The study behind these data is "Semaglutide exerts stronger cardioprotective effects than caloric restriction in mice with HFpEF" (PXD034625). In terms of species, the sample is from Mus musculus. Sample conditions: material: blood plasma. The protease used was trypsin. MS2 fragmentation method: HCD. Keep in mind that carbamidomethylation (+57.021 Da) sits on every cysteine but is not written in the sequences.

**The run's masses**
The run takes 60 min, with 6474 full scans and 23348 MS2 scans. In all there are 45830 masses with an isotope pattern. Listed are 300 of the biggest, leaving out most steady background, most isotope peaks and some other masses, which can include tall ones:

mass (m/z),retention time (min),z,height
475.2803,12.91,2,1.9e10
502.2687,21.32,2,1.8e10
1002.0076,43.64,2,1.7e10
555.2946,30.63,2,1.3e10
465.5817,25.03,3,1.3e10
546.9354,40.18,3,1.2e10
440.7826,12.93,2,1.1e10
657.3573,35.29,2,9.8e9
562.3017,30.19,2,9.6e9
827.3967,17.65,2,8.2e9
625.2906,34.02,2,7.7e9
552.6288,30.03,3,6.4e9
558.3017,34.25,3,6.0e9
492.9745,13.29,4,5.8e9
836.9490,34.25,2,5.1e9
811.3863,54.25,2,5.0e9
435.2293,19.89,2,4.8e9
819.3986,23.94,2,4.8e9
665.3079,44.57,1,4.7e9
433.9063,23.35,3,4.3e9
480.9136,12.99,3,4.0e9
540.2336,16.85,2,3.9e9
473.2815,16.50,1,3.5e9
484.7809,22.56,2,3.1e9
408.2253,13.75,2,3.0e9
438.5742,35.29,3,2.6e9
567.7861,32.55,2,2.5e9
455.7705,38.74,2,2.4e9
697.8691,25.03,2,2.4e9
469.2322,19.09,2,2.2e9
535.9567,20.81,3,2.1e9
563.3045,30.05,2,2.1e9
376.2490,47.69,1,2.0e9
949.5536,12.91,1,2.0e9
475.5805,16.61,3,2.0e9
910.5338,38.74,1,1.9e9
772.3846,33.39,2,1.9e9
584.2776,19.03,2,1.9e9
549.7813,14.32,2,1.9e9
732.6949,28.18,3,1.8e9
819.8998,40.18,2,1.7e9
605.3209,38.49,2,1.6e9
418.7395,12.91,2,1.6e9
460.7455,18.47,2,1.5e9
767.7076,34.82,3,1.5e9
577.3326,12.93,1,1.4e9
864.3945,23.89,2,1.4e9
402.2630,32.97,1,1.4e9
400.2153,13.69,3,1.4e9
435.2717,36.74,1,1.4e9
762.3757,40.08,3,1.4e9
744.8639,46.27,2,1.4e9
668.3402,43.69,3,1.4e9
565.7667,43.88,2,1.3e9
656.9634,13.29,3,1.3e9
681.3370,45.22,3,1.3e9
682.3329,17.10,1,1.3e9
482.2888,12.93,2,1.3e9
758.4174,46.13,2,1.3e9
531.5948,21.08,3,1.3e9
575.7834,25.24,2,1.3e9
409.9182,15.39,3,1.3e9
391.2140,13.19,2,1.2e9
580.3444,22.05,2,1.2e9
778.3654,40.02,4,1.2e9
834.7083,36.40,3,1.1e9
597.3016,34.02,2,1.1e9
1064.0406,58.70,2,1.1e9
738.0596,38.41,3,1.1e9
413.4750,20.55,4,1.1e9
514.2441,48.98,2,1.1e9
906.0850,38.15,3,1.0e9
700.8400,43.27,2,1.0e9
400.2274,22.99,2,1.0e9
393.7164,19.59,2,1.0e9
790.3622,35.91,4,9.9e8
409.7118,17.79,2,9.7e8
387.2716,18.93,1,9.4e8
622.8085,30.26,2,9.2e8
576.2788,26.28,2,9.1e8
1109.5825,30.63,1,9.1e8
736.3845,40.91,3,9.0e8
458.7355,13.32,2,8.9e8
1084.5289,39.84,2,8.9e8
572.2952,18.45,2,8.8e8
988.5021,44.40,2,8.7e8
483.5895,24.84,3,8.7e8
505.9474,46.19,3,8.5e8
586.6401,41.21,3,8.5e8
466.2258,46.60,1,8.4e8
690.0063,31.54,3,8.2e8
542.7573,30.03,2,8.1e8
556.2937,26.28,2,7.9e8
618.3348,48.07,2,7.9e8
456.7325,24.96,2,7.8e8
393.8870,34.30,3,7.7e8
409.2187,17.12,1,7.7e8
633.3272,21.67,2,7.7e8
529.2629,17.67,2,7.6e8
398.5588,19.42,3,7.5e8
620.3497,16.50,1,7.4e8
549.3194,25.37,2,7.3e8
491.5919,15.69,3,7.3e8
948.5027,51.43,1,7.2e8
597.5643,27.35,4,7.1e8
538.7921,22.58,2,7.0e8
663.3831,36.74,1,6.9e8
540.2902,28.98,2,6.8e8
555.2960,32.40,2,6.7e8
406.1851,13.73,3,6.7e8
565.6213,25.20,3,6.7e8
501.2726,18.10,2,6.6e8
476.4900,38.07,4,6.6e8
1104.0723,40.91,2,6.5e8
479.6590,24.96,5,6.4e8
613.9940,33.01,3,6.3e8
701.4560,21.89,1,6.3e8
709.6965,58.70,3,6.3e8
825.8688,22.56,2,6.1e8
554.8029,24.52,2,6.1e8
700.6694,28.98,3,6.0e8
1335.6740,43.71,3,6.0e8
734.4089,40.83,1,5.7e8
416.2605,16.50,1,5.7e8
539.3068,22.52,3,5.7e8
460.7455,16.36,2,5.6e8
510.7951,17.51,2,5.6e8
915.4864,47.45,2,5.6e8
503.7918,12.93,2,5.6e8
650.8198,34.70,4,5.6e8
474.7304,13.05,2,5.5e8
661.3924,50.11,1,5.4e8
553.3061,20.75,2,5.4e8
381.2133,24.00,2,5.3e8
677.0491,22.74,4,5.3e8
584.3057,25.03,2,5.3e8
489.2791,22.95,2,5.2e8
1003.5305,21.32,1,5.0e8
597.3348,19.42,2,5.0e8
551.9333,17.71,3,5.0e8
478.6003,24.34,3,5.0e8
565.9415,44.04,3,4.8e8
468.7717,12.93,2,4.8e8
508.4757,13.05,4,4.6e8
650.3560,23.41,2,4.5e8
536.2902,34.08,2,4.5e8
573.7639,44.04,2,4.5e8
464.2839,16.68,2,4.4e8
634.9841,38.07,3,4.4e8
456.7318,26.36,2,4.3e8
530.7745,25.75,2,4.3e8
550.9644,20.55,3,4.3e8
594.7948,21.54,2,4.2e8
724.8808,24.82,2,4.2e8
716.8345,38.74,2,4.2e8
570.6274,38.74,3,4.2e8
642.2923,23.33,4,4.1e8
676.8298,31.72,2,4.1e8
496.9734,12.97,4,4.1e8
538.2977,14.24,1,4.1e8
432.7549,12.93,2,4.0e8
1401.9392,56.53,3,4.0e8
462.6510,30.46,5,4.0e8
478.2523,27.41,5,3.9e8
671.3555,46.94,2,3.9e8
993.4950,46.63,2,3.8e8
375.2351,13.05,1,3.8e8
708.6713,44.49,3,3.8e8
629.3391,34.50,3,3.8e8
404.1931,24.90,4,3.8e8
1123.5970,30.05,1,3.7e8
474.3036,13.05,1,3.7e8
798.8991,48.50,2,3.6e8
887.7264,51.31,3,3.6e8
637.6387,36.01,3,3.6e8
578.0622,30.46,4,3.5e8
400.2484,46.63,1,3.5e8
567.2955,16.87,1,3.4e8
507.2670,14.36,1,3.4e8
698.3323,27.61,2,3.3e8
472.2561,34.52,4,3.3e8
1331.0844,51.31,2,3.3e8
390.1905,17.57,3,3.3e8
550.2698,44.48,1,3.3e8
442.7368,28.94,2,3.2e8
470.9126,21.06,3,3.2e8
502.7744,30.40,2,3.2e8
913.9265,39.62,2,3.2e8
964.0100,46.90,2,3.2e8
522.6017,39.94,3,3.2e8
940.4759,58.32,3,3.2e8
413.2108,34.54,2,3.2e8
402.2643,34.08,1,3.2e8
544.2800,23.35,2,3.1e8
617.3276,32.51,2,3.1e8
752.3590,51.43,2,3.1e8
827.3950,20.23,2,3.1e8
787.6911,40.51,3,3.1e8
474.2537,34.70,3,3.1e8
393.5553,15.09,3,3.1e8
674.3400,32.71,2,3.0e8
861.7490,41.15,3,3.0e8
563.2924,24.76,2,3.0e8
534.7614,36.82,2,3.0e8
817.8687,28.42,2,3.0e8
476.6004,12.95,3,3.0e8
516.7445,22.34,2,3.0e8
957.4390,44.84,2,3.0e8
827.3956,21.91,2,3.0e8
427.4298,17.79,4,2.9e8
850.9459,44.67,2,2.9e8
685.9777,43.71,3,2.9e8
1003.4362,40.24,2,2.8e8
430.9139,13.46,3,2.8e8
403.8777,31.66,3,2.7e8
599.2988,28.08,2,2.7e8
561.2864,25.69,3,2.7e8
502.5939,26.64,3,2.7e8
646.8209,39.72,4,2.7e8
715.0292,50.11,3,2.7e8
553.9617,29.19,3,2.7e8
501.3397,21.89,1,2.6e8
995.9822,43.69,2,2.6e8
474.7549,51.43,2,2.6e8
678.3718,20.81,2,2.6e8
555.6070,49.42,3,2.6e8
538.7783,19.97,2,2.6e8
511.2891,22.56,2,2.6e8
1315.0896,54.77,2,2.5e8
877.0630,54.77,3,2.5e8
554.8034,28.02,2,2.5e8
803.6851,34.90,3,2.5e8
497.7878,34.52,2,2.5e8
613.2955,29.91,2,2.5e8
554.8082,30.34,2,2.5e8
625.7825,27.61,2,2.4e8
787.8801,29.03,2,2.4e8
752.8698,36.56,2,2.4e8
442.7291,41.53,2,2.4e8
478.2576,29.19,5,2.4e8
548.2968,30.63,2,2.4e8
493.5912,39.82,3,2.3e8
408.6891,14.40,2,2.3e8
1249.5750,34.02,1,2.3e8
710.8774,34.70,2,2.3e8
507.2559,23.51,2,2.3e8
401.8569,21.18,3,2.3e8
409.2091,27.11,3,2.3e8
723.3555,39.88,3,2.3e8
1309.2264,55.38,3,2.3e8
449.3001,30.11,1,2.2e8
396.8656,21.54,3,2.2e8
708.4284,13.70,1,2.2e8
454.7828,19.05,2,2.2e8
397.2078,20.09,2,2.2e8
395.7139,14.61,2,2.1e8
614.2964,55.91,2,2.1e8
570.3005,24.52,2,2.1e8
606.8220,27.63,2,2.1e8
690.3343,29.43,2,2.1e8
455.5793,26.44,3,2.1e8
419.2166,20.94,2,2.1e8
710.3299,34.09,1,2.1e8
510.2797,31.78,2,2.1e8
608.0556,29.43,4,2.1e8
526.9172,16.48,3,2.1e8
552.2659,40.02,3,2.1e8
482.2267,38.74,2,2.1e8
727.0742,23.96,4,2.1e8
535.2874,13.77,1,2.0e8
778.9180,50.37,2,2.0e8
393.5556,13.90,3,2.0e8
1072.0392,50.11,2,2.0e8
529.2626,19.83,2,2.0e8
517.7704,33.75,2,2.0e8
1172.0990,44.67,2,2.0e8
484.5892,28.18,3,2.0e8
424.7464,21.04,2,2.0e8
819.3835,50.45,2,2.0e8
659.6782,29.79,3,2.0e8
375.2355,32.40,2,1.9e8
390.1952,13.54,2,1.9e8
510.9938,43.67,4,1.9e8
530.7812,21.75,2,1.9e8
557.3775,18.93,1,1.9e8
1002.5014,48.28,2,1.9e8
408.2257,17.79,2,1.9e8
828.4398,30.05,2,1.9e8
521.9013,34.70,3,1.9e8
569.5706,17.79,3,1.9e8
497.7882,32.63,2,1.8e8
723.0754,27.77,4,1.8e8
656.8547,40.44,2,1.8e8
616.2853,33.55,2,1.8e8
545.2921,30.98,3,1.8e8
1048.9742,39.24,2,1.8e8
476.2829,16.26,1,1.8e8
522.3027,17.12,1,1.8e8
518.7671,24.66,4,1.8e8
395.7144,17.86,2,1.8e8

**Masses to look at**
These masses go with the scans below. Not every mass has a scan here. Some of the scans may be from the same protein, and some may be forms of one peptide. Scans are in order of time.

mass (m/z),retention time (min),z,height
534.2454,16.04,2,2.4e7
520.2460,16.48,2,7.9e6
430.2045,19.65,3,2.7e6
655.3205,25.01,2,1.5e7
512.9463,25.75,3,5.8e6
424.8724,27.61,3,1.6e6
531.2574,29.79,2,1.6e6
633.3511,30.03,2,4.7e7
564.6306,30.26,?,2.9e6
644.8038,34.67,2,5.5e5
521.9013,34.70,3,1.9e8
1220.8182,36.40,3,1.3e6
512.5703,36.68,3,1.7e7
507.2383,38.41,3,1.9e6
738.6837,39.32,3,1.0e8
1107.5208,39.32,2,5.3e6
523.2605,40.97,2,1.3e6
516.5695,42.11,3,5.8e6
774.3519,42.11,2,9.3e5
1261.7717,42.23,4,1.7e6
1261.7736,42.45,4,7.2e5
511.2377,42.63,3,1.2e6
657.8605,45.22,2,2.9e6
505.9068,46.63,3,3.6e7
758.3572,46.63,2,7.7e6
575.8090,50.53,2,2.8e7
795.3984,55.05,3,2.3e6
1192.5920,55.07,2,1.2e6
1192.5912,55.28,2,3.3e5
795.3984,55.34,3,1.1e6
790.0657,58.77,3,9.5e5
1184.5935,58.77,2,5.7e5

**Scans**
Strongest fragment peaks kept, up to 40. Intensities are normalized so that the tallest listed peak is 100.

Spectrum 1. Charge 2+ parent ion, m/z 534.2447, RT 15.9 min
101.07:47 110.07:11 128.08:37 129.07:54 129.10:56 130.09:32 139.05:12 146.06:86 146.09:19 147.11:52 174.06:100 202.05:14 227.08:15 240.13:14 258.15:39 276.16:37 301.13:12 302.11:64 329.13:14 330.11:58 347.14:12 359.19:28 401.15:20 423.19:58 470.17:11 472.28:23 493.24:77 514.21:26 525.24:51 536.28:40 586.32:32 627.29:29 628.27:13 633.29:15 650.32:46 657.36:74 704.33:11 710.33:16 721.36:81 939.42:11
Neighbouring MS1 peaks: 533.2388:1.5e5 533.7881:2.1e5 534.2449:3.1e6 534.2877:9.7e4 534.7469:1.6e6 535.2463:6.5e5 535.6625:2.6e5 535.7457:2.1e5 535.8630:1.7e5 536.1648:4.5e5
Peptide matches:
- QW[Dioxidation]ANLM[Oxidation]EK (good)
Peak identities: 101.07 (a1) | 129.10 (y1-18) | 130.09 (y1-17) | 147.11 (y1) | 258.15 (y2-18) | 276.16 (y2) | 329.13 (b2-18) | 330.11 (b2-17) | 347.14 (b2) | 359.19 (y3-64) | 401.15 (b3-17) | 423.19 (y3) | 472.28 (y4-64) | 514.21 (b4-18) | 525.24 (precursor-18^2) | 536.28 (y4) | 586.32 (y5-64) | 627.29 (b5-18) | 628.27 (b5-17) | 633.29 (y5-17) | 650.32 (y5) | 657.36 (y6-64) | 704.33 (y6-17) | 721.36 (y6) | 939.42 (y7)

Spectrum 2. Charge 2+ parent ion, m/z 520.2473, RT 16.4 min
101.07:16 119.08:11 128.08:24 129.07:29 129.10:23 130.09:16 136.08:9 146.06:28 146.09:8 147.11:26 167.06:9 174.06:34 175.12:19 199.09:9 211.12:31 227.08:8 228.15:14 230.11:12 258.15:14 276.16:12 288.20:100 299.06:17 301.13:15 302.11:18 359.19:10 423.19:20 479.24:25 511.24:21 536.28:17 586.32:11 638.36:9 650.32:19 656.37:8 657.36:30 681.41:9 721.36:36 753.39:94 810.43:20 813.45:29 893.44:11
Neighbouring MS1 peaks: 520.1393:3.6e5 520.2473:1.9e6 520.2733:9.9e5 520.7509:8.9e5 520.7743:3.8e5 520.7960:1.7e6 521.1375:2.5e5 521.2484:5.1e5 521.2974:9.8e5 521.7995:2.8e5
Against scan 1, the neutral mass is about 27.99 Da lighter. The peaks in common include that scan's y1, y2, y3, y4, y5 and y6.
Peptide matches:
- QW[Trp->Kynurenin]ANLM[Oxidation]EK (good)
Peak identities: 101.07 (a1) | 129.10 (y1-18) | 130.09 (y1-17) | 147.11 (y1) | 258.15 (y2-18) | 276.16 (y2) | 301.13 (b2-18) | 302.11 (b2-17) | 359.19 (y3-64) | 423.19 (y3) | 511.24 (precursor-18^2) | 536.28 (y4) | 586.32 (y5-64) | 650.32 (y5) | 657.36 (y6-64) | 721.36 (y6)

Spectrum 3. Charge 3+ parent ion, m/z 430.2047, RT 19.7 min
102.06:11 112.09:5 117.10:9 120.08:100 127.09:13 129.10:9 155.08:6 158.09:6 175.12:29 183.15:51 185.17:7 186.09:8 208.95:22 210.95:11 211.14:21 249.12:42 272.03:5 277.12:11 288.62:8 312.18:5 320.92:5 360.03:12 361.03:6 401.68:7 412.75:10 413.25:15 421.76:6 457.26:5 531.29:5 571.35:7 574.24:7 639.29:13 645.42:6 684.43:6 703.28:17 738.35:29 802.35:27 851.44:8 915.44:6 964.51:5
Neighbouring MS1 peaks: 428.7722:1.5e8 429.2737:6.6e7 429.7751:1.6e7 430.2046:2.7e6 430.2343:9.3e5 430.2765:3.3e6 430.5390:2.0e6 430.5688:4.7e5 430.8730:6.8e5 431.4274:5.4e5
Peptide matches:
- FEPIVEDM[Oxidation]HR (firm)
Peak identities: 102.06 (Imm-E) | 112.09 (Imm-R-17) | 120.08 (Imm-F) | 158.09 (y1-17) | 175.12 (y1) | 183.15 (int. PI-28) | 211.14 (int. PI) | 249.12 (a2) | 277.12 (b2) | 312.18 (y2) | 401.68 (y6^2) | 574.24 (y4) | 639.29 (y5-64) | 703.28 (y5) | 738.35 (y6-64) | 802.35 (y6) | 851.44 (y7-64) | 915.44 (y7)

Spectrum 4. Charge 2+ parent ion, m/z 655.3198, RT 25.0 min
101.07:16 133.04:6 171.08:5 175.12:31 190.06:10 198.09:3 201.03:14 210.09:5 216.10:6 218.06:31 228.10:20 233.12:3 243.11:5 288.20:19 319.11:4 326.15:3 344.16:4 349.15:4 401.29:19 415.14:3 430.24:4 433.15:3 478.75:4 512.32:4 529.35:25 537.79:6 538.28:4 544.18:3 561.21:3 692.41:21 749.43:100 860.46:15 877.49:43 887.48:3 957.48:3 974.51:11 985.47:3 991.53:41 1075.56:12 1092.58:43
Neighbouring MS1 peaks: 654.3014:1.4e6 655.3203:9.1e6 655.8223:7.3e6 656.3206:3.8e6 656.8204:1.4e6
Peptide matches:
- GCTNQGYQLLR (firm)
Peak identities: 101.07 (Imm-Q) | 133.04 (Imm-C(cam)) | 175.12 (y1) | 190.06 (a2) | 198.09 (int. TN-18) | 216.10 (int. TN) | 218.06 (b2) | 243.11 (int. NQ) | 288.20 (y2) | 319.11 (b3) | 326.15 (int. TNQ-18) | 344.16 (int. TNQ) | 349.15 (int. QGY) | 401.29 (y3) | 415.14 (b4-18) | 433.15 (b4) | 512.32 (y4-17) | 529.35 (y4) | 537.79 (y9-18^2) | 538.28 (y9-17^2) | 544.18 (b5-17) | 561.21 (b5) | 692.41 (y5) | 749.43 (y6) | 860.46 (y7-17) | 877.49 (y7) | 974.51 (y8-17) | 991.53 (y8) | 1075.56 (y9-17) | 1092.58 (y9)

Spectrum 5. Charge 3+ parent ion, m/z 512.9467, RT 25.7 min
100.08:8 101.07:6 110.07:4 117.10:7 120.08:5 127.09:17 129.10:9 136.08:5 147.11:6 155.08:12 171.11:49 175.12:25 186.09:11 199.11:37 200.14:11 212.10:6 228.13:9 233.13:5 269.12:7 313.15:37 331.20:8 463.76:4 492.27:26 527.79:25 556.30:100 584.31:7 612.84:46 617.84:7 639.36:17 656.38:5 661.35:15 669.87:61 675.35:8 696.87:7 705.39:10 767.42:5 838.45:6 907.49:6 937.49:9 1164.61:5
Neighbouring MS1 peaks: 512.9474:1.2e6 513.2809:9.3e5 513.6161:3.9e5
Peptide matches:
- [Delta:H(2)C(2)]-TANLGAGAAQPLRDR (fair)
Peak identities: 100.08 (a1) | 101.07 (Imm-Q) | 171.11 (a2) | 175.12 (y1) | 186.09 (int. AN) | 199.11 (b2) | 200.14 (int. NL-28) | 228.13 (int. NL) | 313.15 (b3) | 463.76 (y8^2) | 492.27 (y9^2) | 527.79 (y10^2) | 556.30 (y11^2) | 612.84 (y12^2) | 639.36 (y5-17) | 656.38 (y5) | 661.35 (y13-17^2) | 669.87 (y13^2) | 696.87 (y14-17^2) | 705.39 (y14^2) | 767.42 (y6-17) | 838.45 (y7-17)

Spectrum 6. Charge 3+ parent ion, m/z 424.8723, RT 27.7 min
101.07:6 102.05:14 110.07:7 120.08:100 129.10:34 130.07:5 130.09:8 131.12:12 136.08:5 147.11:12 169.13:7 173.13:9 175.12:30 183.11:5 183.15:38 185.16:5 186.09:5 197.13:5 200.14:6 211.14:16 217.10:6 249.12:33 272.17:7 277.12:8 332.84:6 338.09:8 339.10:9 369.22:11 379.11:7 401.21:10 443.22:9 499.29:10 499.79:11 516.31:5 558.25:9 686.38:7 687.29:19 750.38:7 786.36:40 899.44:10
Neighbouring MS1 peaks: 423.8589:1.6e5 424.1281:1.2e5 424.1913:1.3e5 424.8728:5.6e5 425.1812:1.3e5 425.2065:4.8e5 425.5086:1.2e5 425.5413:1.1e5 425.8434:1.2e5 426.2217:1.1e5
Relative to scan 3, this peptide measures about 16.00 Da lighter. Recurring here: that scan's b2 and y1. Shifted by that mass: scan 3's y4 to 558.25, y5 to 687.29, y6 to 786.36, y7 to 899.44.
Peptide matches:
- FEPIVEDMHR (firm)
Peak identities: 102.05 (Imm-E) | 110.07 (Imm-H) | 120.08 (Imm-F) | 175.12 (y1) | 183.15 (int. PI-28) | 211.14 (int. PI) | 249.12 (a2) | 277.12 (b2) | 332.84 (y8^3) | 443.22 (y3) | 558.25 (y4) | 687.29 (y5) | 786.36 (y6) | 899.44 (y7)

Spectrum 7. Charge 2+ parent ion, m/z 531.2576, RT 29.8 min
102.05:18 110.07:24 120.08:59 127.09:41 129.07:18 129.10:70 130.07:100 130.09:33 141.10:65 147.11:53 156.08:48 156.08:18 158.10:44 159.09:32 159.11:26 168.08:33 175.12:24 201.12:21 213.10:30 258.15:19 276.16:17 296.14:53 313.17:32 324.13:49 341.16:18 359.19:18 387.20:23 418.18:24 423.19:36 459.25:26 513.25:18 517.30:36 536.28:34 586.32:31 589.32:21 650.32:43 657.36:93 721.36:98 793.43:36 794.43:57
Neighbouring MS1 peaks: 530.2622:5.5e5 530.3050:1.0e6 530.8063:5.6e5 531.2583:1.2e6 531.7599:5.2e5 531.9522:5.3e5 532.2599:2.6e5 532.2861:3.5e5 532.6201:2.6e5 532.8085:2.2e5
Relative to scan 1, this peptide measures about 5.97 Da lighter. The peaks in common include that scan's y1, y2, y3, y4, y5 and y6. Moved by the same mass: scan 1's b2 to 341.16.
Peptide matches:
- [Delta:H(2)C(2)]-QWANLM[Oxidation]EK (fair)
Peak identities: 102.05 (Imm-E) | 127.09 (a1) | 129.10 (y1-18) | 130.09 (y1-17) | 147.11 (y1) | 159.09 (Imm-W) | 258.15 (y2-18) | 276.16 (y2) | 313.17 (a2) | 324.13 (b2-17) | 341.16 (b2) | 359.19 (y3-64) | 423.19 (y3) | 536.28 (y4) | 586.32 (y5-64) | 650.32 (y5) | 657.36 (y6-64) | 721.36 (y6)

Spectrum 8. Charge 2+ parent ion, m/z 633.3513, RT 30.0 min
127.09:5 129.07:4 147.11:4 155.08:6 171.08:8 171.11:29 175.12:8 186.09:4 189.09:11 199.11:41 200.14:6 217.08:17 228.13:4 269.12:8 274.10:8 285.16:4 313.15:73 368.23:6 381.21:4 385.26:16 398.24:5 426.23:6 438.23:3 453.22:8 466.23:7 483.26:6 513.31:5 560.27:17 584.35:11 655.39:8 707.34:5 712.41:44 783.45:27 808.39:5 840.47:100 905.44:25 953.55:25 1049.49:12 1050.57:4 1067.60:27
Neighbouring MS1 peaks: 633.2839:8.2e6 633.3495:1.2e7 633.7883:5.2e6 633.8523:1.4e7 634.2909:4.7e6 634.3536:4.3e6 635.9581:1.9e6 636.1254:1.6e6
Peptide matches:
- [Delta:H(2)C(2)]-TANLGAGAAQPLR (fair)
Peak identities: 129.07 (int. GA) | 171.11 (a2) | 175.12 (y1) | 186.09 (int. AN) | 199.11 (b2) | 200.14 (int. NL-28) | 228.13 (int. NL) | 285.16 (a3) | 313.15 (b3) | 368.23 (y3-17) | 385.26 (y3) | 398.24 (a4) | 426.23 (b4) | 466.23 (b5-17) | 483.26 (b5) | 513.31 (y4) | 584.35 (y5) | 655.39 (y6) | 712.41 (y7) | 783.45 (y8) | 840.47 (y9) | 953.55 (y10) | 1050.57 (y11-17) | 1067.60 (y11)

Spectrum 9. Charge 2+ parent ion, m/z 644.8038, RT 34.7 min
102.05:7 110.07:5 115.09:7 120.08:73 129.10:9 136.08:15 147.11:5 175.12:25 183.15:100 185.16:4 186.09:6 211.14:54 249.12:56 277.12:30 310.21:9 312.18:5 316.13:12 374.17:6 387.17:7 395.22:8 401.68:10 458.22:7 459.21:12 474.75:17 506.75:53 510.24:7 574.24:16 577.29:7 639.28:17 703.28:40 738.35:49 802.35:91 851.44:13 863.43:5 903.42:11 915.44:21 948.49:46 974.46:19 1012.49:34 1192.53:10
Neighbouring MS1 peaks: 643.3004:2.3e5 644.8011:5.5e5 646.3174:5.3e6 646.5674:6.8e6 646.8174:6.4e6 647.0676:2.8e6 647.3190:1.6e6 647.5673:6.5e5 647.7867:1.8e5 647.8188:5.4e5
Same neutral mass as scan 3, at another charge, but 15 min later. Shared peaks include that scan's b2, y1, y2, y4, y5, y6, y6^2 and y7.
Peptide matches:
- FEPIVEDM[Oxidation]HR (firm)
Peak identities: 102.05 (Imm-E) | 110.07 (Imm-H) | 120.08 (Imm-F) | 175.12 (y1) | 183.15 (int. PI-28) | 211.14 (int. PI) | 249.12 (a2) | 277.12 (b2) | 310.21 (int. PIV) | 312.18 (y2) | 374.17 (b3) | 395.22 (y3-64) | 401.68 (y6^2) | 458.22 (y7^2) | 459.21 (y3) | 474.75 (y8-64^2) | 506.75 (y8^2) | 510.24 (y4-64) | 574.24 (y4) | 639.28 (y5-64) | 703.28 (y5) | 738.35 (y6-64) | 802.35 (y6) | 851.44 (y7-64) | 915.44 (y7) | 948.49 (y8-64) | 1012.49 (y8)

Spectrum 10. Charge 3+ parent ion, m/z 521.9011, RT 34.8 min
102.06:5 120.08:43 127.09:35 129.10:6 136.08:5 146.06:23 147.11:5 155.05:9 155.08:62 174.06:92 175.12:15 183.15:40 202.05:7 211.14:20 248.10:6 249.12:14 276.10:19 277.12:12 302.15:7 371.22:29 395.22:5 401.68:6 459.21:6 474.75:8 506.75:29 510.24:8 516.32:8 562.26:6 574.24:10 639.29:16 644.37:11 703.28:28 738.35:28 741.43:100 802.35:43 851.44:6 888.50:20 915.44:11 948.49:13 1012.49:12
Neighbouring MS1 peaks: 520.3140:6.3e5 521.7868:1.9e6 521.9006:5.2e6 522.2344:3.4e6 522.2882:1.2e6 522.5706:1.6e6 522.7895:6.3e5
Against scan 9, the neutral mass is about 275.09 Da heavier. Shared peaks include scan 9's y3, y4, y5, y6, y6^2, y7, y8 and y8^2.
Peptide matches:
- GW[Dioxidation]FEPIVEDM[Oxidation]HR (fair)
- GW[Dioxidation]FEPIVEDMH[Oxidation]R (speculative)
Peak identities (top candidate): 102.06 (Imm-E) | 120.08 (Imm-F) | 175.12 (y1) | 248.10 (a2) | 276.10 (b2) | 395.22 (y3-64) | 401.68 (y6^2) | 459.21 (y3) | 474.75 (y8-64^2) | 506.75 (y8^2) | 510.24 (y4-64) | 562.26 (y9-18^2) | 574.24 (y4) | 639.29 (y5-64) | 703.28 (y5) | 738.35 (y6-64) | 802.35 (y6) | 851.44 (y7-64) | 915.44 (y7) | 948.49 (y8-64) | 1012.49 (y8)

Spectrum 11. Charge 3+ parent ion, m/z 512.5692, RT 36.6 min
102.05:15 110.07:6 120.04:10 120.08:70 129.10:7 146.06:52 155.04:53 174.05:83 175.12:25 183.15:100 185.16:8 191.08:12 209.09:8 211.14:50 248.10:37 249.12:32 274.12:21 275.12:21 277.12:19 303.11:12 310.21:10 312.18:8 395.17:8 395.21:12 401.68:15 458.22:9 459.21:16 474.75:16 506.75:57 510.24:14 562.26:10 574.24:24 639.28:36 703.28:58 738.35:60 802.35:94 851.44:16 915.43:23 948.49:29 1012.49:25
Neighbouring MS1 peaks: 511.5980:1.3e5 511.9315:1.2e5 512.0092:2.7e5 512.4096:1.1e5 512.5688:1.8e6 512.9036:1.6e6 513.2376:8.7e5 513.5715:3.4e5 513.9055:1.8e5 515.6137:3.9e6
Compared with scan 9, the neutral mass is about 247.09 Da heavier. Shared peaks include scan 9's y4, y5, y6, y6^2, y7, y7^2, y8 and y8^2.
Peptide matches:
- GW[Trp->Kynurenin]FEPIVEDM[Oxidation]HR (good)
Peak identities: 102.05 (Imm-E) | 110.07 (Imm-H) | 120.08 (Imm-F) | 175.12 (y1) | 183.15 (int. PI-28) | 211.14 (int. PI) | 248.10 (b2) | 249.12 (int. FE-28) | 277.12 (int. FE) | 310.21 (int. PIV) | 312.18 (y2) | 395.17 (b3) | 395.21 (y3-64) | 401.68 (y6^2) | 458.22 (y7^2) | 459.21 (y3) | 474.75 (y8-64^2) | 506.75 (y8^2) | 510.24 (y4-64) | 562.26 (y9-18^2) | 574.24 (y4) | 639.28 (y5-64) | 703.28 (y5) | 738.35 (y6-64) | 802.35 (y6) | 851.44 (y7-64) | 915.43 (y7) | 948.49 (y8-64) | 1012.49 (y8)

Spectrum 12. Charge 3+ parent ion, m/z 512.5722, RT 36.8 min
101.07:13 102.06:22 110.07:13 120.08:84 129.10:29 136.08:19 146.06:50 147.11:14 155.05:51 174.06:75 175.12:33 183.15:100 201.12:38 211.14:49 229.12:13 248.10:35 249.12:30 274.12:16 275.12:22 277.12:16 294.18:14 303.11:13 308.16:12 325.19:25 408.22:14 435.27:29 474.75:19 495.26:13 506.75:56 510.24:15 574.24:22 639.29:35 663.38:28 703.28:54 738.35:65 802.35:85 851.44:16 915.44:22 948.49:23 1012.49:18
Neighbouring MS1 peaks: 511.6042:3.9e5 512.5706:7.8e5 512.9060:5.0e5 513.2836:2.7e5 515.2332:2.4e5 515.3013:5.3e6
The same precursor as scan 11 and at about the same time. Recurring here: scan 11's b2, y1, y4, y5, y6, y7, y8 and y8^2.
Peptide matches:
- GW[Trp->Kynurenin]FEPIVEDM[Oxidation]HR (good)
Peak identities: 102.06 (Imm-E) | 110.07 (Imm-H) | 120.08 (Imm-F) | 175.12 (y1) | 248.10 (b2) | 474.75 (y8-64^2) | 506.75 (y8^2) | 510.24 (y4-64) | 574.24 (y4) | 639.29 (y5-64) | 703.28 (y5) | 738.35 (y6-64) | 802.35 (y6) | 851.44 (y7-64) | 915.44 (y7) | 948.49 (y8-64) | 1012.49 (y8)

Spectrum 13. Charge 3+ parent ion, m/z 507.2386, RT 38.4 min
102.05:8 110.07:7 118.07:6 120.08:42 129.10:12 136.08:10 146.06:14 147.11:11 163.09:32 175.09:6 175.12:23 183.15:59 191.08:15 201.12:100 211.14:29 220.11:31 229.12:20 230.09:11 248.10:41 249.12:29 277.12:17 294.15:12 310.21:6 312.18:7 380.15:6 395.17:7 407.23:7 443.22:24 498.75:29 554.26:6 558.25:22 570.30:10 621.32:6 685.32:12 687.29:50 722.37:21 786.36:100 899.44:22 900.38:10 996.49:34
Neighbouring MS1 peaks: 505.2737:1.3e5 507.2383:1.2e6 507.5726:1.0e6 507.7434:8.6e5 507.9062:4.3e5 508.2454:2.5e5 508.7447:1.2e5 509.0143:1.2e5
Against scan 11, the neutral mass is about 15.99 Da lighter. The peaks in common include scan 11's b2, b3, y1 and y2. Shifted by that mass: that scan's y3 to 443.22, y4 to 558.25, y5 to 687.29, y6 to 786.36, y7 to 899.44.
Peptide matches:
- GW[Trp->Kynurenin]FEPIVEDMHR (good)
Peak identities: 102.05 (Imm-E) | 110.07 (Imm-H) | 120.08 (Imm-F) | 175.12 (y1) | 183.15 (int. PI-28) | 201.12 (int. VE-28) | 211.14 (int. PI) | 220.11 (a2) | 229.12 (int. VE) | 230.09 (b2-18) | 248.10 (b2) | 249.12 (int. FE-28) | 277.12 (int. FE) | 310.21 (int. PIV) | 312.18 (y2) | 395.17 (b3) | 443.22 (y3) | 498.75 (y8^2) | 554.26 (y9-18^2) | 558.25 (y4) | 685.32 (int. PIVEDM) | 687.29 (y5) | 786.36 (y6) | 899.44 (y7) | 996.49 (y8)

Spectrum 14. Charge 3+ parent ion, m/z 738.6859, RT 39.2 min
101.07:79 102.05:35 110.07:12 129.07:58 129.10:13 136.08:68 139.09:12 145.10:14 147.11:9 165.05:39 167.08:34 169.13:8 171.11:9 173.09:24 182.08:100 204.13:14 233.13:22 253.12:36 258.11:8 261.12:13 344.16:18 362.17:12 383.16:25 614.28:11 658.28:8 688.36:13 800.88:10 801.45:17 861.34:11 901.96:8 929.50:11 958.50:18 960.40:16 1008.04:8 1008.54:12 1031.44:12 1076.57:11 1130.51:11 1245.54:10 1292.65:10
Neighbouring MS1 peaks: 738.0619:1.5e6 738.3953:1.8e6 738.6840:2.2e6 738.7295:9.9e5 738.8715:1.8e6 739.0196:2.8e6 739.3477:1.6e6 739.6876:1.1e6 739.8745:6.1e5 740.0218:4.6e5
Peptide matches:
- GAEDSTYHVAVDKLNPYTAY (firm)
Peak identities: 101.07 (a2) | 102.05 (Imm-E) | 110.07 (Imm-H) | 129.07 (b2) | 136.08 (Imm-Y) | 145.10 (int. TA-28) | 171.11 (int. VA) | 173.09 (int. TA) | 182.08 (y1) | 233.13 (int. PY-28) | 253.12 (y2) | 258.11 (b3) | 261.12 (int. PY) | 344.16 (int. PYT-18) | 362.17 (int. PYT) | 614.28 (y5) | 800.88 (b15^2) | 861.34 (b8) | 960.40 (b9) | 1031.44 (b10) | 1130.51 (b11) | 1245.54 (b12)

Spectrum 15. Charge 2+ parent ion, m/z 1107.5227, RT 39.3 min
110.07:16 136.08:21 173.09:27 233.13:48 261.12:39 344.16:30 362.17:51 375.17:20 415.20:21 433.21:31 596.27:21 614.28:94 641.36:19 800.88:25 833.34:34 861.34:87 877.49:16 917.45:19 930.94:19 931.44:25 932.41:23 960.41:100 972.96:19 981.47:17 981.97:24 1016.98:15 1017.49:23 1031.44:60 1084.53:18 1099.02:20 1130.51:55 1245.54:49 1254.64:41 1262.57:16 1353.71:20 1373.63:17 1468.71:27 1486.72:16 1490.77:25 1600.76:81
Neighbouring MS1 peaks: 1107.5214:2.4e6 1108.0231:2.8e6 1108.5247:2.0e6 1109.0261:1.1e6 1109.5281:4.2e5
The same neutral mass as scan 14, in a different charge state and at about the same time. The peaks in common include that scan's b8, b9, b10, b11, b12, b15^2 and y5.
Peptide matches:
- GAEDSTYHVAVDKLNPYTAY (firm)
Peak identities: 110.07 (Imm-H) | 136.08 (Imm-Y) | 173.09 (int. TA) | 233.13 (int. PY-28) | 261.12 (int. PY) | 344.16 (int. PYT-18) | 362.17 (int. PYT) | 375.17 (int. NPY) | 433.21 (int. PYTA) | 596.27 (y5-18) | 614.28 (y5) | 800.88 (b15^2) | 833.34 (a8) | 861.34 (b8) | 930.94 (b17^2) | 931.44 (b17^2 M+1) | 932.41 (a9) | 960.41 (b9) | 972.96 (b18-17^2) | 981.47 (b18^2) | 981.97 (b18^2 M+1) | 1016.98 (b19^2) | 1017.49 (b19^2 M+1) | 1031.44 (b10) | 1084.53 (y9) | 1099.02 (precursor-17^2) | 1130.51 (b11) | 1245.54 (b12) | 1254.64 (y11) | 1353.71 (y12) | 1373.63 (b13) | 1468.71 (b14-18) | 1486.72 (b14) | 1490.77 (y13) | 1600.76 (b15)

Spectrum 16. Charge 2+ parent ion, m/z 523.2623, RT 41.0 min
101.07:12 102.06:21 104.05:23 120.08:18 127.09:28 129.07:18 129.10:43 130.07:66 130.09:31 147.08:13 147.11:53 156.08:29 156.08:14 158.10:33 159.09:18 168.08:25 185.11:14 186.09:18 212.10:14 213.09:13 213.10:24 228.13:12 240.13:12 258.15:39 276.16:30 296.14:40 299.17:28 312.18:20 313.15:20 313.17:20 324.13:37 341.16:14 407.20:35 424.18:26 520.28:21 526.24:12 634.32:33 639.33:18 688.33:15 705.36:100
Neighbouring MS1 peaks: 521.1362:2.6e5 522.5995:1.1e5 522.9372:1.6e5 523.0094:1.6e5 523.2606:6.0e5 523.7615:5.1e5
Peptide matches:
- [Delta:H(2)C(2)]-QWANLMEK (good)
Peak identities: 101.07 (Imm-Q) | 102.06 (Imm-E) | 104.05 (Imm-M) | 127.09 (a1) | 129.10 (y1-18) | 130.09 (y1-17) | 147.11 (y1) | 159.09 (Imm-W) | 186.09 (int. AN) | 228.13 (int. NL) | 258.15 (y2-18) | 276.16 (y2) | 299.17 (int. ANL) | 313.17 (a2) | 324.13 (b2-17) | 341.16 (b2) | 407.20 (y3) | 520.28 (y4) | 526.24 (b4) | 634.32 (y5) | 639.33 (b5) | 688.33 (y6-17) | 705.36 (y6)

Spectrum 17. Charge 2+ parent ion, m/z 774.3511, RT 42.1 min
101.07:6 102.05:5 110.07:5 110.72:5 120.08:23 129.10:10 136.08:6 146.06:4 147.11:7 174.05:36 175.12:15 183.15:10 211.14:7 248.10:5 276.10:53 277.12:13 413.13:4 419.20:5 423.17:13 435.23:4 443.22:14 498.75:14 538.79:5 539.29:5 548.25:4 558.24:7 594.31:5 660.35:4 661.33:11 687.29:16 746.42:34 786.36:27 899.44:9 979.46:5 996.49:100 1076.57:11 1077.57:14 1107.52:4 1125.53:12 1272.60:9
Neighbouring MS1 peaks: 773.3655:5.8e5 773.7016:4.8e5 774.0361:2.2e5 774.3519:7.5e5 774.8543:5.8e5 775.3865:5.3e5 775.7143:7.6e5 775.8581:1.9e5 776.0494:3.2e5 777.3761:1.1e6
Compared with scan 13, the neutral mass is about 27.99 Da heavier. Shared peaks include that scan's y1, y3, y4, y5, y6, y7, y8 and y8^2. Shifted by that mass: scan 13's b2 to 276.10, b3 to 423.17.
Peptide matches:
- GW[Dioxidation]FEPIVEDMHR (good)
Peak identities: 102.05 (Imm-E) | 110.07 (Imm-H) | 120.08 (Imm-F) | 175.12 (y1) | 183.15 (int. PI-28) | 211.14 (int. PI) | 248.10 (a2) | 276.10 (b2) | 277.12 (int. FE) | 423.17 (b3) | 443.22 (y3) | 498.75 (y8^2) | 558.24 (y4) | 687.29 (y5) | 786.36 (y6) | 899.44 (y7) | 979.46 (y8-17) | 996.49 (y8) | 1107.52 (y9-18) | 1125.53 (y9) | 1272.60 (y10)

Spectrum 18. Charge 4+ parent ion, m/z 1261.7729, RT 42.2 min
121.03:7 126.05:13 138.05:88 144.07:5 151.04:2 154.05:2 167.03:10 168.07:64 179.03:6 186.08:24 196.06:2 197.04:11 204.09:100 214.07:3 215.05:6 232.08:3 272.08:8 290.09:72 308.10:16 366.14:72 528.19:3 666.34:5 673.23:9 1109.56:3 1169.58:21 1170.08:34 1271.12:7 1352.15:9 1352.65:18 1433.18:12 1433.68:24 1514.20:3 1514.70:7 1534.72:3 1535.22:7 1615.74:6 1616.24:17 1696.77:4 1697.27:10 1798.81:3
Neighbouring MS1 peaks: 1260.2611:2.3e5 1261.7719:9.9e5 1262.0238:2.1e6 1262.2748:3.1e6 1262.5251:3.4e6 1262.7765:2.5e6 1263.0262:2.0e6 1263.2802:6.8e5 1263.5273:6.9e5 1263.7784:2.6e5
Peptide matches: none found

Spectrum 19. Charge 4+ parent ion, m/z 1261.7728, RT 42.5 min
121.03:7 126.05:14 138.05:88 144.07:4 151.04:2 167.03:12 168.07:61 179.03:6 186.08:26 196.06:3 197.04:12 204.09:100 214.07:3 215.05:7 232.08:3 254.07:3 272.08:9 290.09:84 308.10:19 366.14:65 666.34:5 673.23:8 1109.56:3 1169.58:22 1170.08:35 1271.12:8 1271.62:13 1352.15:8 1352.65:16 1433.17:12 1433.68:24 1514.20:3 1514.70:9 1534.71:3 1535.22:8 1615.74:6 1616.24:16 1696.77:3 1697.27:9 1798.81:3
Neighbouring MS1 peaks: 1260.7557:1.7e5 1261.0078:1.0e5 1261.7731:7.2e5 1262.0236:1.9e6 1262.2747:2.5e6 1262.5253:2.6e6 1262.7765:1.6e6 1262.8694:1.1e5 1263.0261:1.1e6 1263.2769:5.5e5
Peptide matches: not identified

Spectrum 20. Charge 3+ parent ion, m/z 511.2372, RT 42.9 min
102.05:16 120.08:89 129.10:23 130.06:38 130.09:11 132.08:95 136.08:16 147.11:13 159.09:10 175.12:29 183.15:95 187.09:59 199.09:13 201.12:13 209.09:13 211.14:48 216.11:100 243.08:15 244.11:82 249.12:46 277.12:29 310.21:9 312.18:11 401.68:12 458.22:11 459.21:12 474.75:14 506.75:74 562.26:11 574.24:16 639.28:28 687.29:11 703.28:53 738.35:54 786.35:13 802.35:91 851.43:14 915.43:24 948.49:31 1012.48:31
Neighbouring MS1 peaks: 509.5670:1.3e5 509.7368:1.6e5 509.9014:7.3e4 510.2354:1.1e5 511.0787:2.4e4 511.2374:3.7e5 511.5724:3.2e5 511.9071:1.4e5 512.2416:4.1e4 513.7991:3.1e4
Compared with scan 11, the neutral mass is about 4.00 Da lighter. The peaks in common include that scan's y4, y5, y6, y6^2, y7, y7^2, y8 and y8^2. Shifted by that mass: scan 11's b2 to 244.11.
Peptide matches:
- GWFEPIVEDM[Oxidation]HR (firm)
Peak identities: 102.05 (Imm-E) | 120.08 (Imm-F) | 159.09 (Imm-W) | 175.12 (y1) | 183.15 (int. PI-28) | 211.14 (int. PI) | 216.11 (a2) | 244.11 (b2) | 249.12 (int. FE-28) | 277.12 (int. FE) | 310.21 (int. PIV) | 312.18 (y2) | 401.68 (y6^2) | 458.22 (y7^2) | 459.21 (y3) | 474.75 (y8-64^2) | 506.75 (y8^2) | 562.26 (y9-18^2) | 574.24 (y4) | 639.28 (y5-64) | 703.28 (y5) | 738.35 (y6-64) | 802.35 (y6) | 851.43 (y7-64) | 915.43 (y7) | 948.49 (y8-64) | 1012.48 (y8)

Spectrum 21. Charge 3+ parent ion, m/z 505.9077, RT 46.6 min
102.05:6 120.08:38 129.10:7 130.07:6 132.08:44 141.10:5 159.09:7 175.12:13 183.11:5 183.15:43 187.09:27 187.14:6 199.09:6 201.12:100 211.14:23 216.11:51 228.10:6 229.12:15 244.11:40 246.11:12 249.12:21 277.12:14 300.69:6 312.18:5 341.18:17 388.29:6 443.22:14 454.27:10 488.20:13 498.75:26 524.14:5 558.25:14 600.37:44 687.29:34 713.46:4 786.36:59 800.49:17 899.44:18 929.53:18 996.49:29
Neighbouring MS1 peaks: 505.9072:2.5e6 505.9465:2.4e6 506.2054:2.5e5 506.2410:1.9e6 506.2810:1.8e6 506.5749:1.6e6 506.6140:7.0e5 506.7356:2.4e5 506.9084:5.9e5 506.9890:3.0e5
Against scan 13, this peptide measures about 3.99 Da lighter. Shared peaks include scan 13's y2, y3, y4, y5, y6, y7, y8 and y8^2. Moved by the same mass: that scan's b2 to 244.11.
Peptide matches:
- GWFEPIVEDMHR (firm)
Peak identities: 102.05 (Imm-E) | 120.08 (Imm-F) | 159.09 (Imm-W) | 175.12 (y1) | 183.15 (int. PI-28) | 201.12 (int. VE-28) | 211.14 (int. PI) | 216.11 (a2) | 229.12 (int. VE) | 244.11 (b2) | 249.12 (int. FE-28) | 277.12 (int. FE) | 312.18 (y2) | 443.22 (y3) | 498.75 (y8^2) | 558.25 (y4) | 687.29 (y5) | 786.36 (y6) | 899.44 (y7) | 996.49 (y8)

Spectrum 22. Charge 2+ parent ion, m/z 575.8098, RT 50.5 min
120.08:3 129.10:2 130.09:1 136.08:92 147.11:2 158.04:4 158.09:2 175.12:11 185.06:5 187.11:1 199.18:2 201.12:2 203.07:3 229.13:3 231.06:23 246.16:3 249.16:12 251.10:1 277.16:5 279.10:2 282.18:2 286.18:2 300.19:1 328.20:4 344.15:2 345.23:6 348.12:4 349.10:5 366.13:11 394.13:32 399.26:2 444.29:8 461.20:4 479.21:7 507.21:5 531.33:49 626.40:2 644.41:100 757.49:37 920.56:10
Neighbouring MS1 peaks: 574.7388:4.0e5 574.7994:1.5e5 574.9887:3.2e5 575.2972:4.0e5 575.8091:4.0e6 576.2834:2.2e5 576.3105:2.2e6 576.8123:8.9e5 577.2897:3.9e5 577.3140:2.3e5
Peptide matches:
- N[Deamidated]DYIISVVAR (firm)
Peak identities: 136.08 (Imm-Y) | 158.09 (y1-17) | 175.12 (y1) | 187.11 (int. SV) | 201.12 (int. IS) | 203.07 (a2) | 229.13 (y2-17) | 231.06 (b2) | 246.16 (y2) | 249.16 (int. YI-28) | 251.10 (int. DY-28) | 277.16 (int. YI) | 279.10 (int. DY) | 282.18 (int. ISV-18) | 286.18 (int. SVV) | 300.19 (int. ISV) | 328.20 (y3-17) | 345.23 (y3) | 366.13 (a3) | 394.13 (b3) | 399.26 (int. ISVV) | 444.29 (y4) | 479.21 (a4) | 507.21 (b4) | 531.33 (y5) | 626.40 (y6-18) | 644.41 (y6) | 757.49 (y7) | 920.56 (y8)

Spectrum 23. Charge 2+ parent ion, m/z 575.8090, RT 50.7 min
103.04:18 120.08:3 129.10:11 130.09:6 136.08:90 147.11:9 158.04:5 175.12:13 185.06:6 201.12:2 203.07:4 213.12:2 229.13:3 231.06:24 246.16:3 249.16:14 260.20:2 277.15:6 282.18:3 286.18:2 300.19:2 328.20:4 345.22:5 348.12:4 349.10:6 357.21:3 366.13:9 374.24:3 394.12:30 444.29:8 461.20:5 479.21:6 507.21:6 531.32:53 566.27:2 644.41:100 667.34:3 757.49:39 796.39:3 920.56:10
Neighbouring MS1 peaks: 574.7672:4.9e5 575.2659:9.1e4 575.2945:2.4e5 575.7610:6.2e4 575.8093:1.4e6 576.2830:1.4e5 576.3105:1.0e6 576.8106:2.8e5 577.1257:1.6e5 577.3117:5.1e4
Same precursor as scan 22 and at about the same time. The peaks in common include scan 22's y1, y2, y3, y4, y5, y6, y7 and y8.
Peptide matches:
- N[Deamidated]DYIISVVAR (firm)
Peak identities: 136.08 (Imm-Y) | 175.12 (y1) | 201.12 (int. IS) | 203.07 (a2) | 229.13 (y2-17) | 231.06 (b2) | 246.16 (y2) | 249.16 (int. YI-28) | 277.15 (int. YI) | 282.18 (int. ISV-18) | 286.18 (int. SVV) | 300.19 (int. ISV) | 328.20 (y3-17) | 345.22 (y3) | 357.21 (int. SVVA) | 366.13 (a3) | 394.12 (b3) | 444.29 (y4) | 479.21 (a4) | 507.21 (b4) | 531.32 (y5) | 644.41 (y6) | 757.49 (y7) | 920.56 (y8)

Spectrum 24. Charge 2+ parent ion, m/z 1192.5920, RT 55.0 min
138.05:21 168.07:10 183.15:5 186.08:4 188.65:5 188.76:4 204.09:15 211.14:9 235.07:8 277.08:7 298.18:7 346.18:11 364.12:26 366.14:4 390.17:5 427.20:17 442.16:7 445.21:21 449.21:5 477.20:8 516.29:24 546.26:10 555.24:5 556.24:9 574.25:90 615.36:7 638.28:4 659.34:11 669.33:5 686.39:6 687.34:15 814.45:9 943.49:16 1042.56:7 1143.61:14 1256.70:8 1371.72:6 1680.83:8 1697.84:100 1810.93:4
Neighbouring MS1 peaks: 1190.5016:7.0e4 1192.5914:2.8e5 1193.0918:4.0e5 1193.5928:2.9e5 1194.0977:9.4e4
Peptide matches:
- [Delta:H(2)C(2)]-IASM[Oxidation]EIPNDDITVEQAVGLGNR (good)
Peak identities: 183.15 (a2) | 211.14 (b2) | 235.07 (int. SM[Oxidation]) | 277.08 (int. M[Oxidation]E) | 298.18 (b3) | 346.18 (y3) | 364.12 (int. SM[Oxidation]E) | 390.17 (int. M[Oxidation]EI) | 427.20 (b4-18) | 442.16 (int. PNDD) | 445.21 (b4) | 477.20 (int. SM[Oxidation]EI) | 516.29 (y5) | 546.26 (a5) | 555.24 (int. PNDDI) | 556.24 (b5-18) | 574.25 (b5) | 615.36 (y6) | 659.34 (a6) | 669.33 (b6-18) | 686.39 (y7) | 687.34 (b6) | 814.45 (y8) | 943.49 (y9) | 1042.56 (y10) | 1143.61 (y11) | 1256.70 (y12) | 1371.72 (y13) | 1680.83 (y16-17) | 1697.84 (y16) | 1810.93 (y17)

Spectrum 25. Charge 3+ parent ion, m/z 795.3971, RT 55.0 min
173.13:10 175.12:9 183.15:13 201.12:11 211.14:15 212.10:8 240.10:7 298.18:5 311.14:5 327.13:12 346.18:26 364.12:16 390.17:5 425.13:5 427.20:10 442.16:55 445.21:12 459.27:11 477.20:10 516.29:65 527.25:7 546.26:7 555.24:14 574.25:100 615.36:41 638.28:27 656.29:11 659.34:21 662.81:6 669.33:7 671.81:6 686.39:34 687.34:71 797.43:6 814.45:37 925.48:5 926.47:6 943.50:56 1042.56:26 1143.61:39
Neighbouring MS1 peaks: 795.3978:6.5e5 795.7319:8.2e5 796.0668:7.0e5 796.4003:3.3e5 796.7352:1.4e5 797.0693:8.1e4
Same neutral mass as scan 24, at another charge and at about the same time. The peaks in common include scan 24's y3, y5, y6, y7, y8, y9, y10 and y11.
Peptide matches:
- [Delta:H(2)C(2)]-IASM[Oxidation]EIPNDDITVEQAVGLGNR (good)
Peak identities: 173.13 (int. TV-28) | 175.12 (y1) | 183.15 (a2) | 201.12 (int. TV) | 211.14 (b2) | 212.10 (int. PN) | 298.18 (b3) | 327.13 (int. PND) | 346.18 (y3) | 364.12 (int. SM[Oxidation]E) | 390.17 (int. M[Oxidation]EI) | 427.20 (b4-18) | 442.16 (int. PNDD) | 445.21 (b4) | 459.27 (y4) | 477.20 (int. SM[Oxidation]EI) | 516.29 (y5) | 546.26 (a5) | 555.24 (int. PNDDI) | 574.25 (b5) | 615.36 (y6) | 656.29 (int. PNDDIT) | 659.34 (a6) | 669.33 (b6-18) | 686.39 (y7) | 687.34 (b6) | 797.43 (y8-17) | 814.45 (y8) | 925.48 (y9-18) | 926.47 (y9-17) | 943.50 (y9) | 1042.56 (y10) | 1143.61 (y11)

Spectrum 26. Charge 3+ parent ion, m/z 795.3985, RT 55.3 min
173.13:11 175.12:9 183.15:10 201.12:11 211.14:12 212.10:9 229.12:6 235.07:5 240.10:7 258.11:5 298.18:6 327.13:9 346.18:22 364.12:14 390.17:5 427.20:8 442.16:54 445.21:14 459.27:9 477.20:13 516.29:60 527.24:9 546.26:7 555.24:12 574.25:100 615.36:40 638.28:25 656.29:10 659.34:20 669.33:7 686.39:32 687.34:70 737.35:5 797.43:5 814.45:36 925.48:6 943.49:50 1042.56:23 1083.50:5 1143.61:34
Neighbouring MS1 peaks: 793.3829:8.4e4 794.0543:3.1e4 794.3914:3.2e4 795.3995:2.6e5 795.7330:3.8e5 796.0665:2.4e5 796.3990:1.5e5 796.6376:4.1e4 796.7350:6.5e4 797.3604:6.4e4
The same precursor as scan 25 and at about the same time. Recurring here: scan 25's y4, y5, y6, y7, y8, y9, y10 and y11.
Peptide matches:
- [Delta:H(2)C(2)]-IASM[Oxidation]EIPNDDITVEQAVGLGNR (good)
Peak identities: 173.13 (int. TV-28) | 175.12 (y1) | 183.15 (a2) | 201.12 (int. TV) | 211.14 (b2) | 212.10 (int. PN) | 229.12 (int. DI) | 235.07 (int. SM[Oxidation]) | 240.10 (int. EQ-18) | 258.11 (int. EQ) | 298.18 (b3) | 327.13 (int. PND) | 346.18 (y3) | 364.12 (int. SM[Oxidation]E) | 390.17 (int. M[Oxidation]EI) | 427.20 (b4-18) | 442.16 (int. PNDD) | 445.21 (b4) | 459.27 (y4) | 477.20 (int. SM[Oxidation]EI) | 516.29 (y5) | 546.26 (a5) | 555.24 (int. PNDDI) | 574.25 (b5) | 615.36 (y6) | 656.29 (int. PNDDIT) | 659.34 (a6) | 669.33 (b6-18) | 686.39 (y7) | 687.34 (b6) | 797.43 (y8-17) | 814.45 (y8) | 925.48 (y9-18) | 943.49 (y9) | 1042.56 (y10) | 1143.61 (y11)

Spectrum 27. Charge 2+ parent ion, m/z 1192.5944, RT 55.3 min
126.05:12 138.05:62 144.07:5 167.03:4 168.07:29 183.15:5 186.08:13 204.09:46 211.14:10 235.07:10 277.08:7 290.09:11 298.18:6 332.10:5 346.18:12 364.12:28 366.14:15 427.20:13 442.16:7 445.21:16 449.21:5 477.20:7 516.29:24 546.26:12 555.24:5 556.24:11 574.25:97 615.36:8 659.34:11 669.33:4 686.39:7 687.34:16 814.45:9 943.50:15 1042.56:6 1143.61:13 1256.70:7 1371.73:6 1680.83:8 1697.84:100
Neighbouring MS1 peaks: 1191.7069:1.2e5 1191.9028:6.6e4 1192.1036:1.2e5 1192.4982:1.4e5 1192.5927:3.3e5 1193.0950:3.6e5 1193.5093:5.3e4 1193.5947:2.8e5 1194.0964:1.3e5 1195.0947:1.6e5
Same neutral mass as scan 26, in a different charge state and at about the same time. The peaks in common include scan 26's y3, y5, y6, y7, y8, y9, y10 and y11.
Peptide matches:
- [Delta:H(2)C(2)]-IASM[Oxidation]EIPNDDITVEQAVGLGNR (good)
Peak identities: 183.15 (a2) | 211.14 (b2) | 235.07 (int. SM[Oxidation]) | 277.08 (int. M[Oxidation]E) | 298.18 (b3) | 346.18 (y3) | 364.12 (int. SM[Oxidation]E) | 427.20 (b4-18) | 442.16 (int. PNDD) | 445.21 (b4) | 477.20 (int. SM[Oxidation]EI) | 516.29 (y5) | 546.26 (a5) | 555.24 (int. PNDDI) | 556.24 (b5-18) | 574.25 (b5) | 615.36 (y6) | 659.34 (a6) | 669.33 (b6-18) | 686.39 (y7) | 687.34 (b6) | 814.45 (y8) | 943.50 (y9) | 1042.56 (y10) | 1143.61 (y11) | 1256.70 (y12) | 1371.73 (y13) | 1680.83 (y16-17) | 1697.84 (y16)

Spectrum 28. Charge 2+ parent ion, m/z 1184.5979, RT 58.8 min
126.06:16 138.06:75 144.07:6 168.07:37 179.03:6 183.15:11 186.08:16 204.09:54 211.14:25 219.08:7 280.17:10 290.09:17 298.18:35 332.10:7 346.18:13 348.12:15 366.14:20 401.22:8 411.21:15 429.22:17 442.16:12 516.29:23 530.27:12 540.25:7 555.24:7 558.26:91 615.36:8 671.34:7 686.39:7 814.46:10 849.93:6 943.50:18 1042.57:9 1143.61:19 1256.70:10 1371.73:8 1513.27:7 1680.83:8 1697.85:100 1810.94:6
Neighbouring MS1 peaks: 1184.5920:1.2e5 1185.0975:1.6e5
Against scan 24, the neutral mass is about 15.99 Da lighter. Shared peaks include scan 24's y8, y9, y10, y11, y12, y13, y16 and y17. Moved by the same mass: that scan's b4 to 429.22, b5 to 558.26, b6 to 671.34.
Peptide matches:
- [Delta:H(2)C(2)]-IASMEIPNDDITVEQAVGLGNR (good)
Peak identities: 183.15 (a2) | 211.14 (b2) | 219.08 (int. SM) | 280.17 (b3-18) | 298.18 (b3) | 346.18 (y3) | 348.12 (int. SME) | 401.22 (a4) | 411.21 (b4-18) | 429.22 (b4) | 442.16 (int. PNDD) | 516.29 (y5) | 530.27 (a5) | 540.25 (b5-18) | 555.24 (int. PNDDI) | 558.26 (b5) | 615.36 (y6) | 671.34 (b6) | 686.39 (y7) | 814.46 (y8) | 943.50 (y9) | 1042.57 (y10) | 1143.61 (y11) | 1256.70 (y12) | 1371.73 (y13) | 1680.83 (y16-17) | 1697.85 (y16) | 1810.94 (y17)

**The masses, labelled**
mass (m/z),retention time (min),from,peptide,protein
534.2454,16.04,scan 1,QW[Dioxidation]ANLM[Oxidation]EK,Apoe
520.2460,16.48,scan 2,QW[Trp->Kynurenin]ANLM[Oxidation]EK,Apoe
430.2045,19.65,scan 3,FEPIVEDM[Oxidation]HR,Apoe
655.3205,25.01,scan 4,GCTNQGYQLLR,Lifr
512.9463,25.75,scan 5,[Delta:H(2)C(2)]-TANLGAGAAQPLRDR (uncertain),"Apoe, if the peptide is right"
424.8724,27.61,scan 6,FEPIVEDMHR,Apoe
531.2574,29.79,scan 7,[Delta:H(2)C(2)]-QWANLM[Oxidation]EK (uncertain),"Apoe, if the peptide is right"
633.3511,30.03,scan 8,[Delta:H(2)C(2)]-TANLGAGAAQPLR (uncertain),"Apoe, if the peptide is right"
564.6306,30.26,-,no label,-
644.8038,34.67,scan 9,FEPIVEDM[Oxidation]HR,Apoe
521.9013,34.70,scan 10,GW[Dioxidation]FEPIVEDM[Oxidation]HR (site uncertain),Apoe
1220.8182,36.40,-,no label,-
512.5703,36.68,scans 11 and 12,GW[Trp->Kynurenin]FEPIVEDM[Oxidation]HR,Apoe
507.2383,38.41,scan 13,GW[Trp->Kynurenin]FEPIVEDMHR,Apoe
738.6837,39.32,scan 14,GAEDSTYHVAVDKLNPYTAY,Lifr
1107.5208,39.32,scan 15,GAEDSTYHVAVDKLNPYTAY,Lifr
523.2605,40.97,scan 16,[Delta:H(2)C(2)]-QWANLMEK,Apoe
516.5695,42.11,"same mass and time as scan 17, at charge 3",GW[Dioxidation]FEPIVEDMHR,Apoe
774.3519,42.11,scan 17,GW[Dioxidation]FEPIVEDMHR,Apoe
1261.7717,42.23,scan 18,no label,-
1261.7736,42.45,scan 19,no label,-
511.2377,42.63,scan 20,GWFEPIVEDM[Oxidation]HR,Apoe
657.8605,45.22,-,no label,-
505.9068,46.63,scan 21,GWFEPIVEDMHR,Apoe
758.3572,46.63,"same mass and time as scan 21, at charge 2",GWFEPIVEDMHR,Apoe
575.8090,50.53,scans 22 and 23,N[Deamidated]DYIISVVAR,Lifr
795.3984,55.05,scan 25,[Delta:H(2)C(2)]-IASM[Oxidation]EIPNDDITVEQAVGLGNR,Lifr
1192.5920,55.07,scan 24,[Delta:H(2)C(2)]-IASM[Oxidation]EIPNDDITVEQAVGLGNR,Lifr
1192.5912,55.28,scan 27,[Delta:H(2)C(2)]-IASM[Oxidation]EIPNDDITVEQAVGLGNR,Lifr
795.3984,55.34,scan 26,[Delta:H(2)C(2)]-IASM[Oxidation]EIPNDDITVEQAVGLGNR,Lifr
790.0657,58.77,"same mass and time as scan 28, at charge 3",[Delta:H(2)C(2)]-IASMEIPNDDITVEQAVGLGNR,Lifr
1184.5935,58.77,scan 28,[Delta:H(2)C(2)]-IASMEIPNDDITVEQAVGLGNR,Lifr

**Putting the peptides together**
- Scans 1, 2, 3, 6, 9, 10, 11, 12, 13, 16, 17, 20 and 21: 3 peptides of Apolipoprotein E (Apoe, P08226). These scans cover residues 273-292 of its 311 residues. Scans 5, 7 and 8 may belong here too.
- Scans 4, 14, 15, 22, 23, 24, 25, 26, 27 and 28: 4 peptides of Leukemia inhibitory factor receptor (Lifr, P42703). These scans cover residues 481-500, 596-605, 616-637 and 698-708 of its 1092 residues.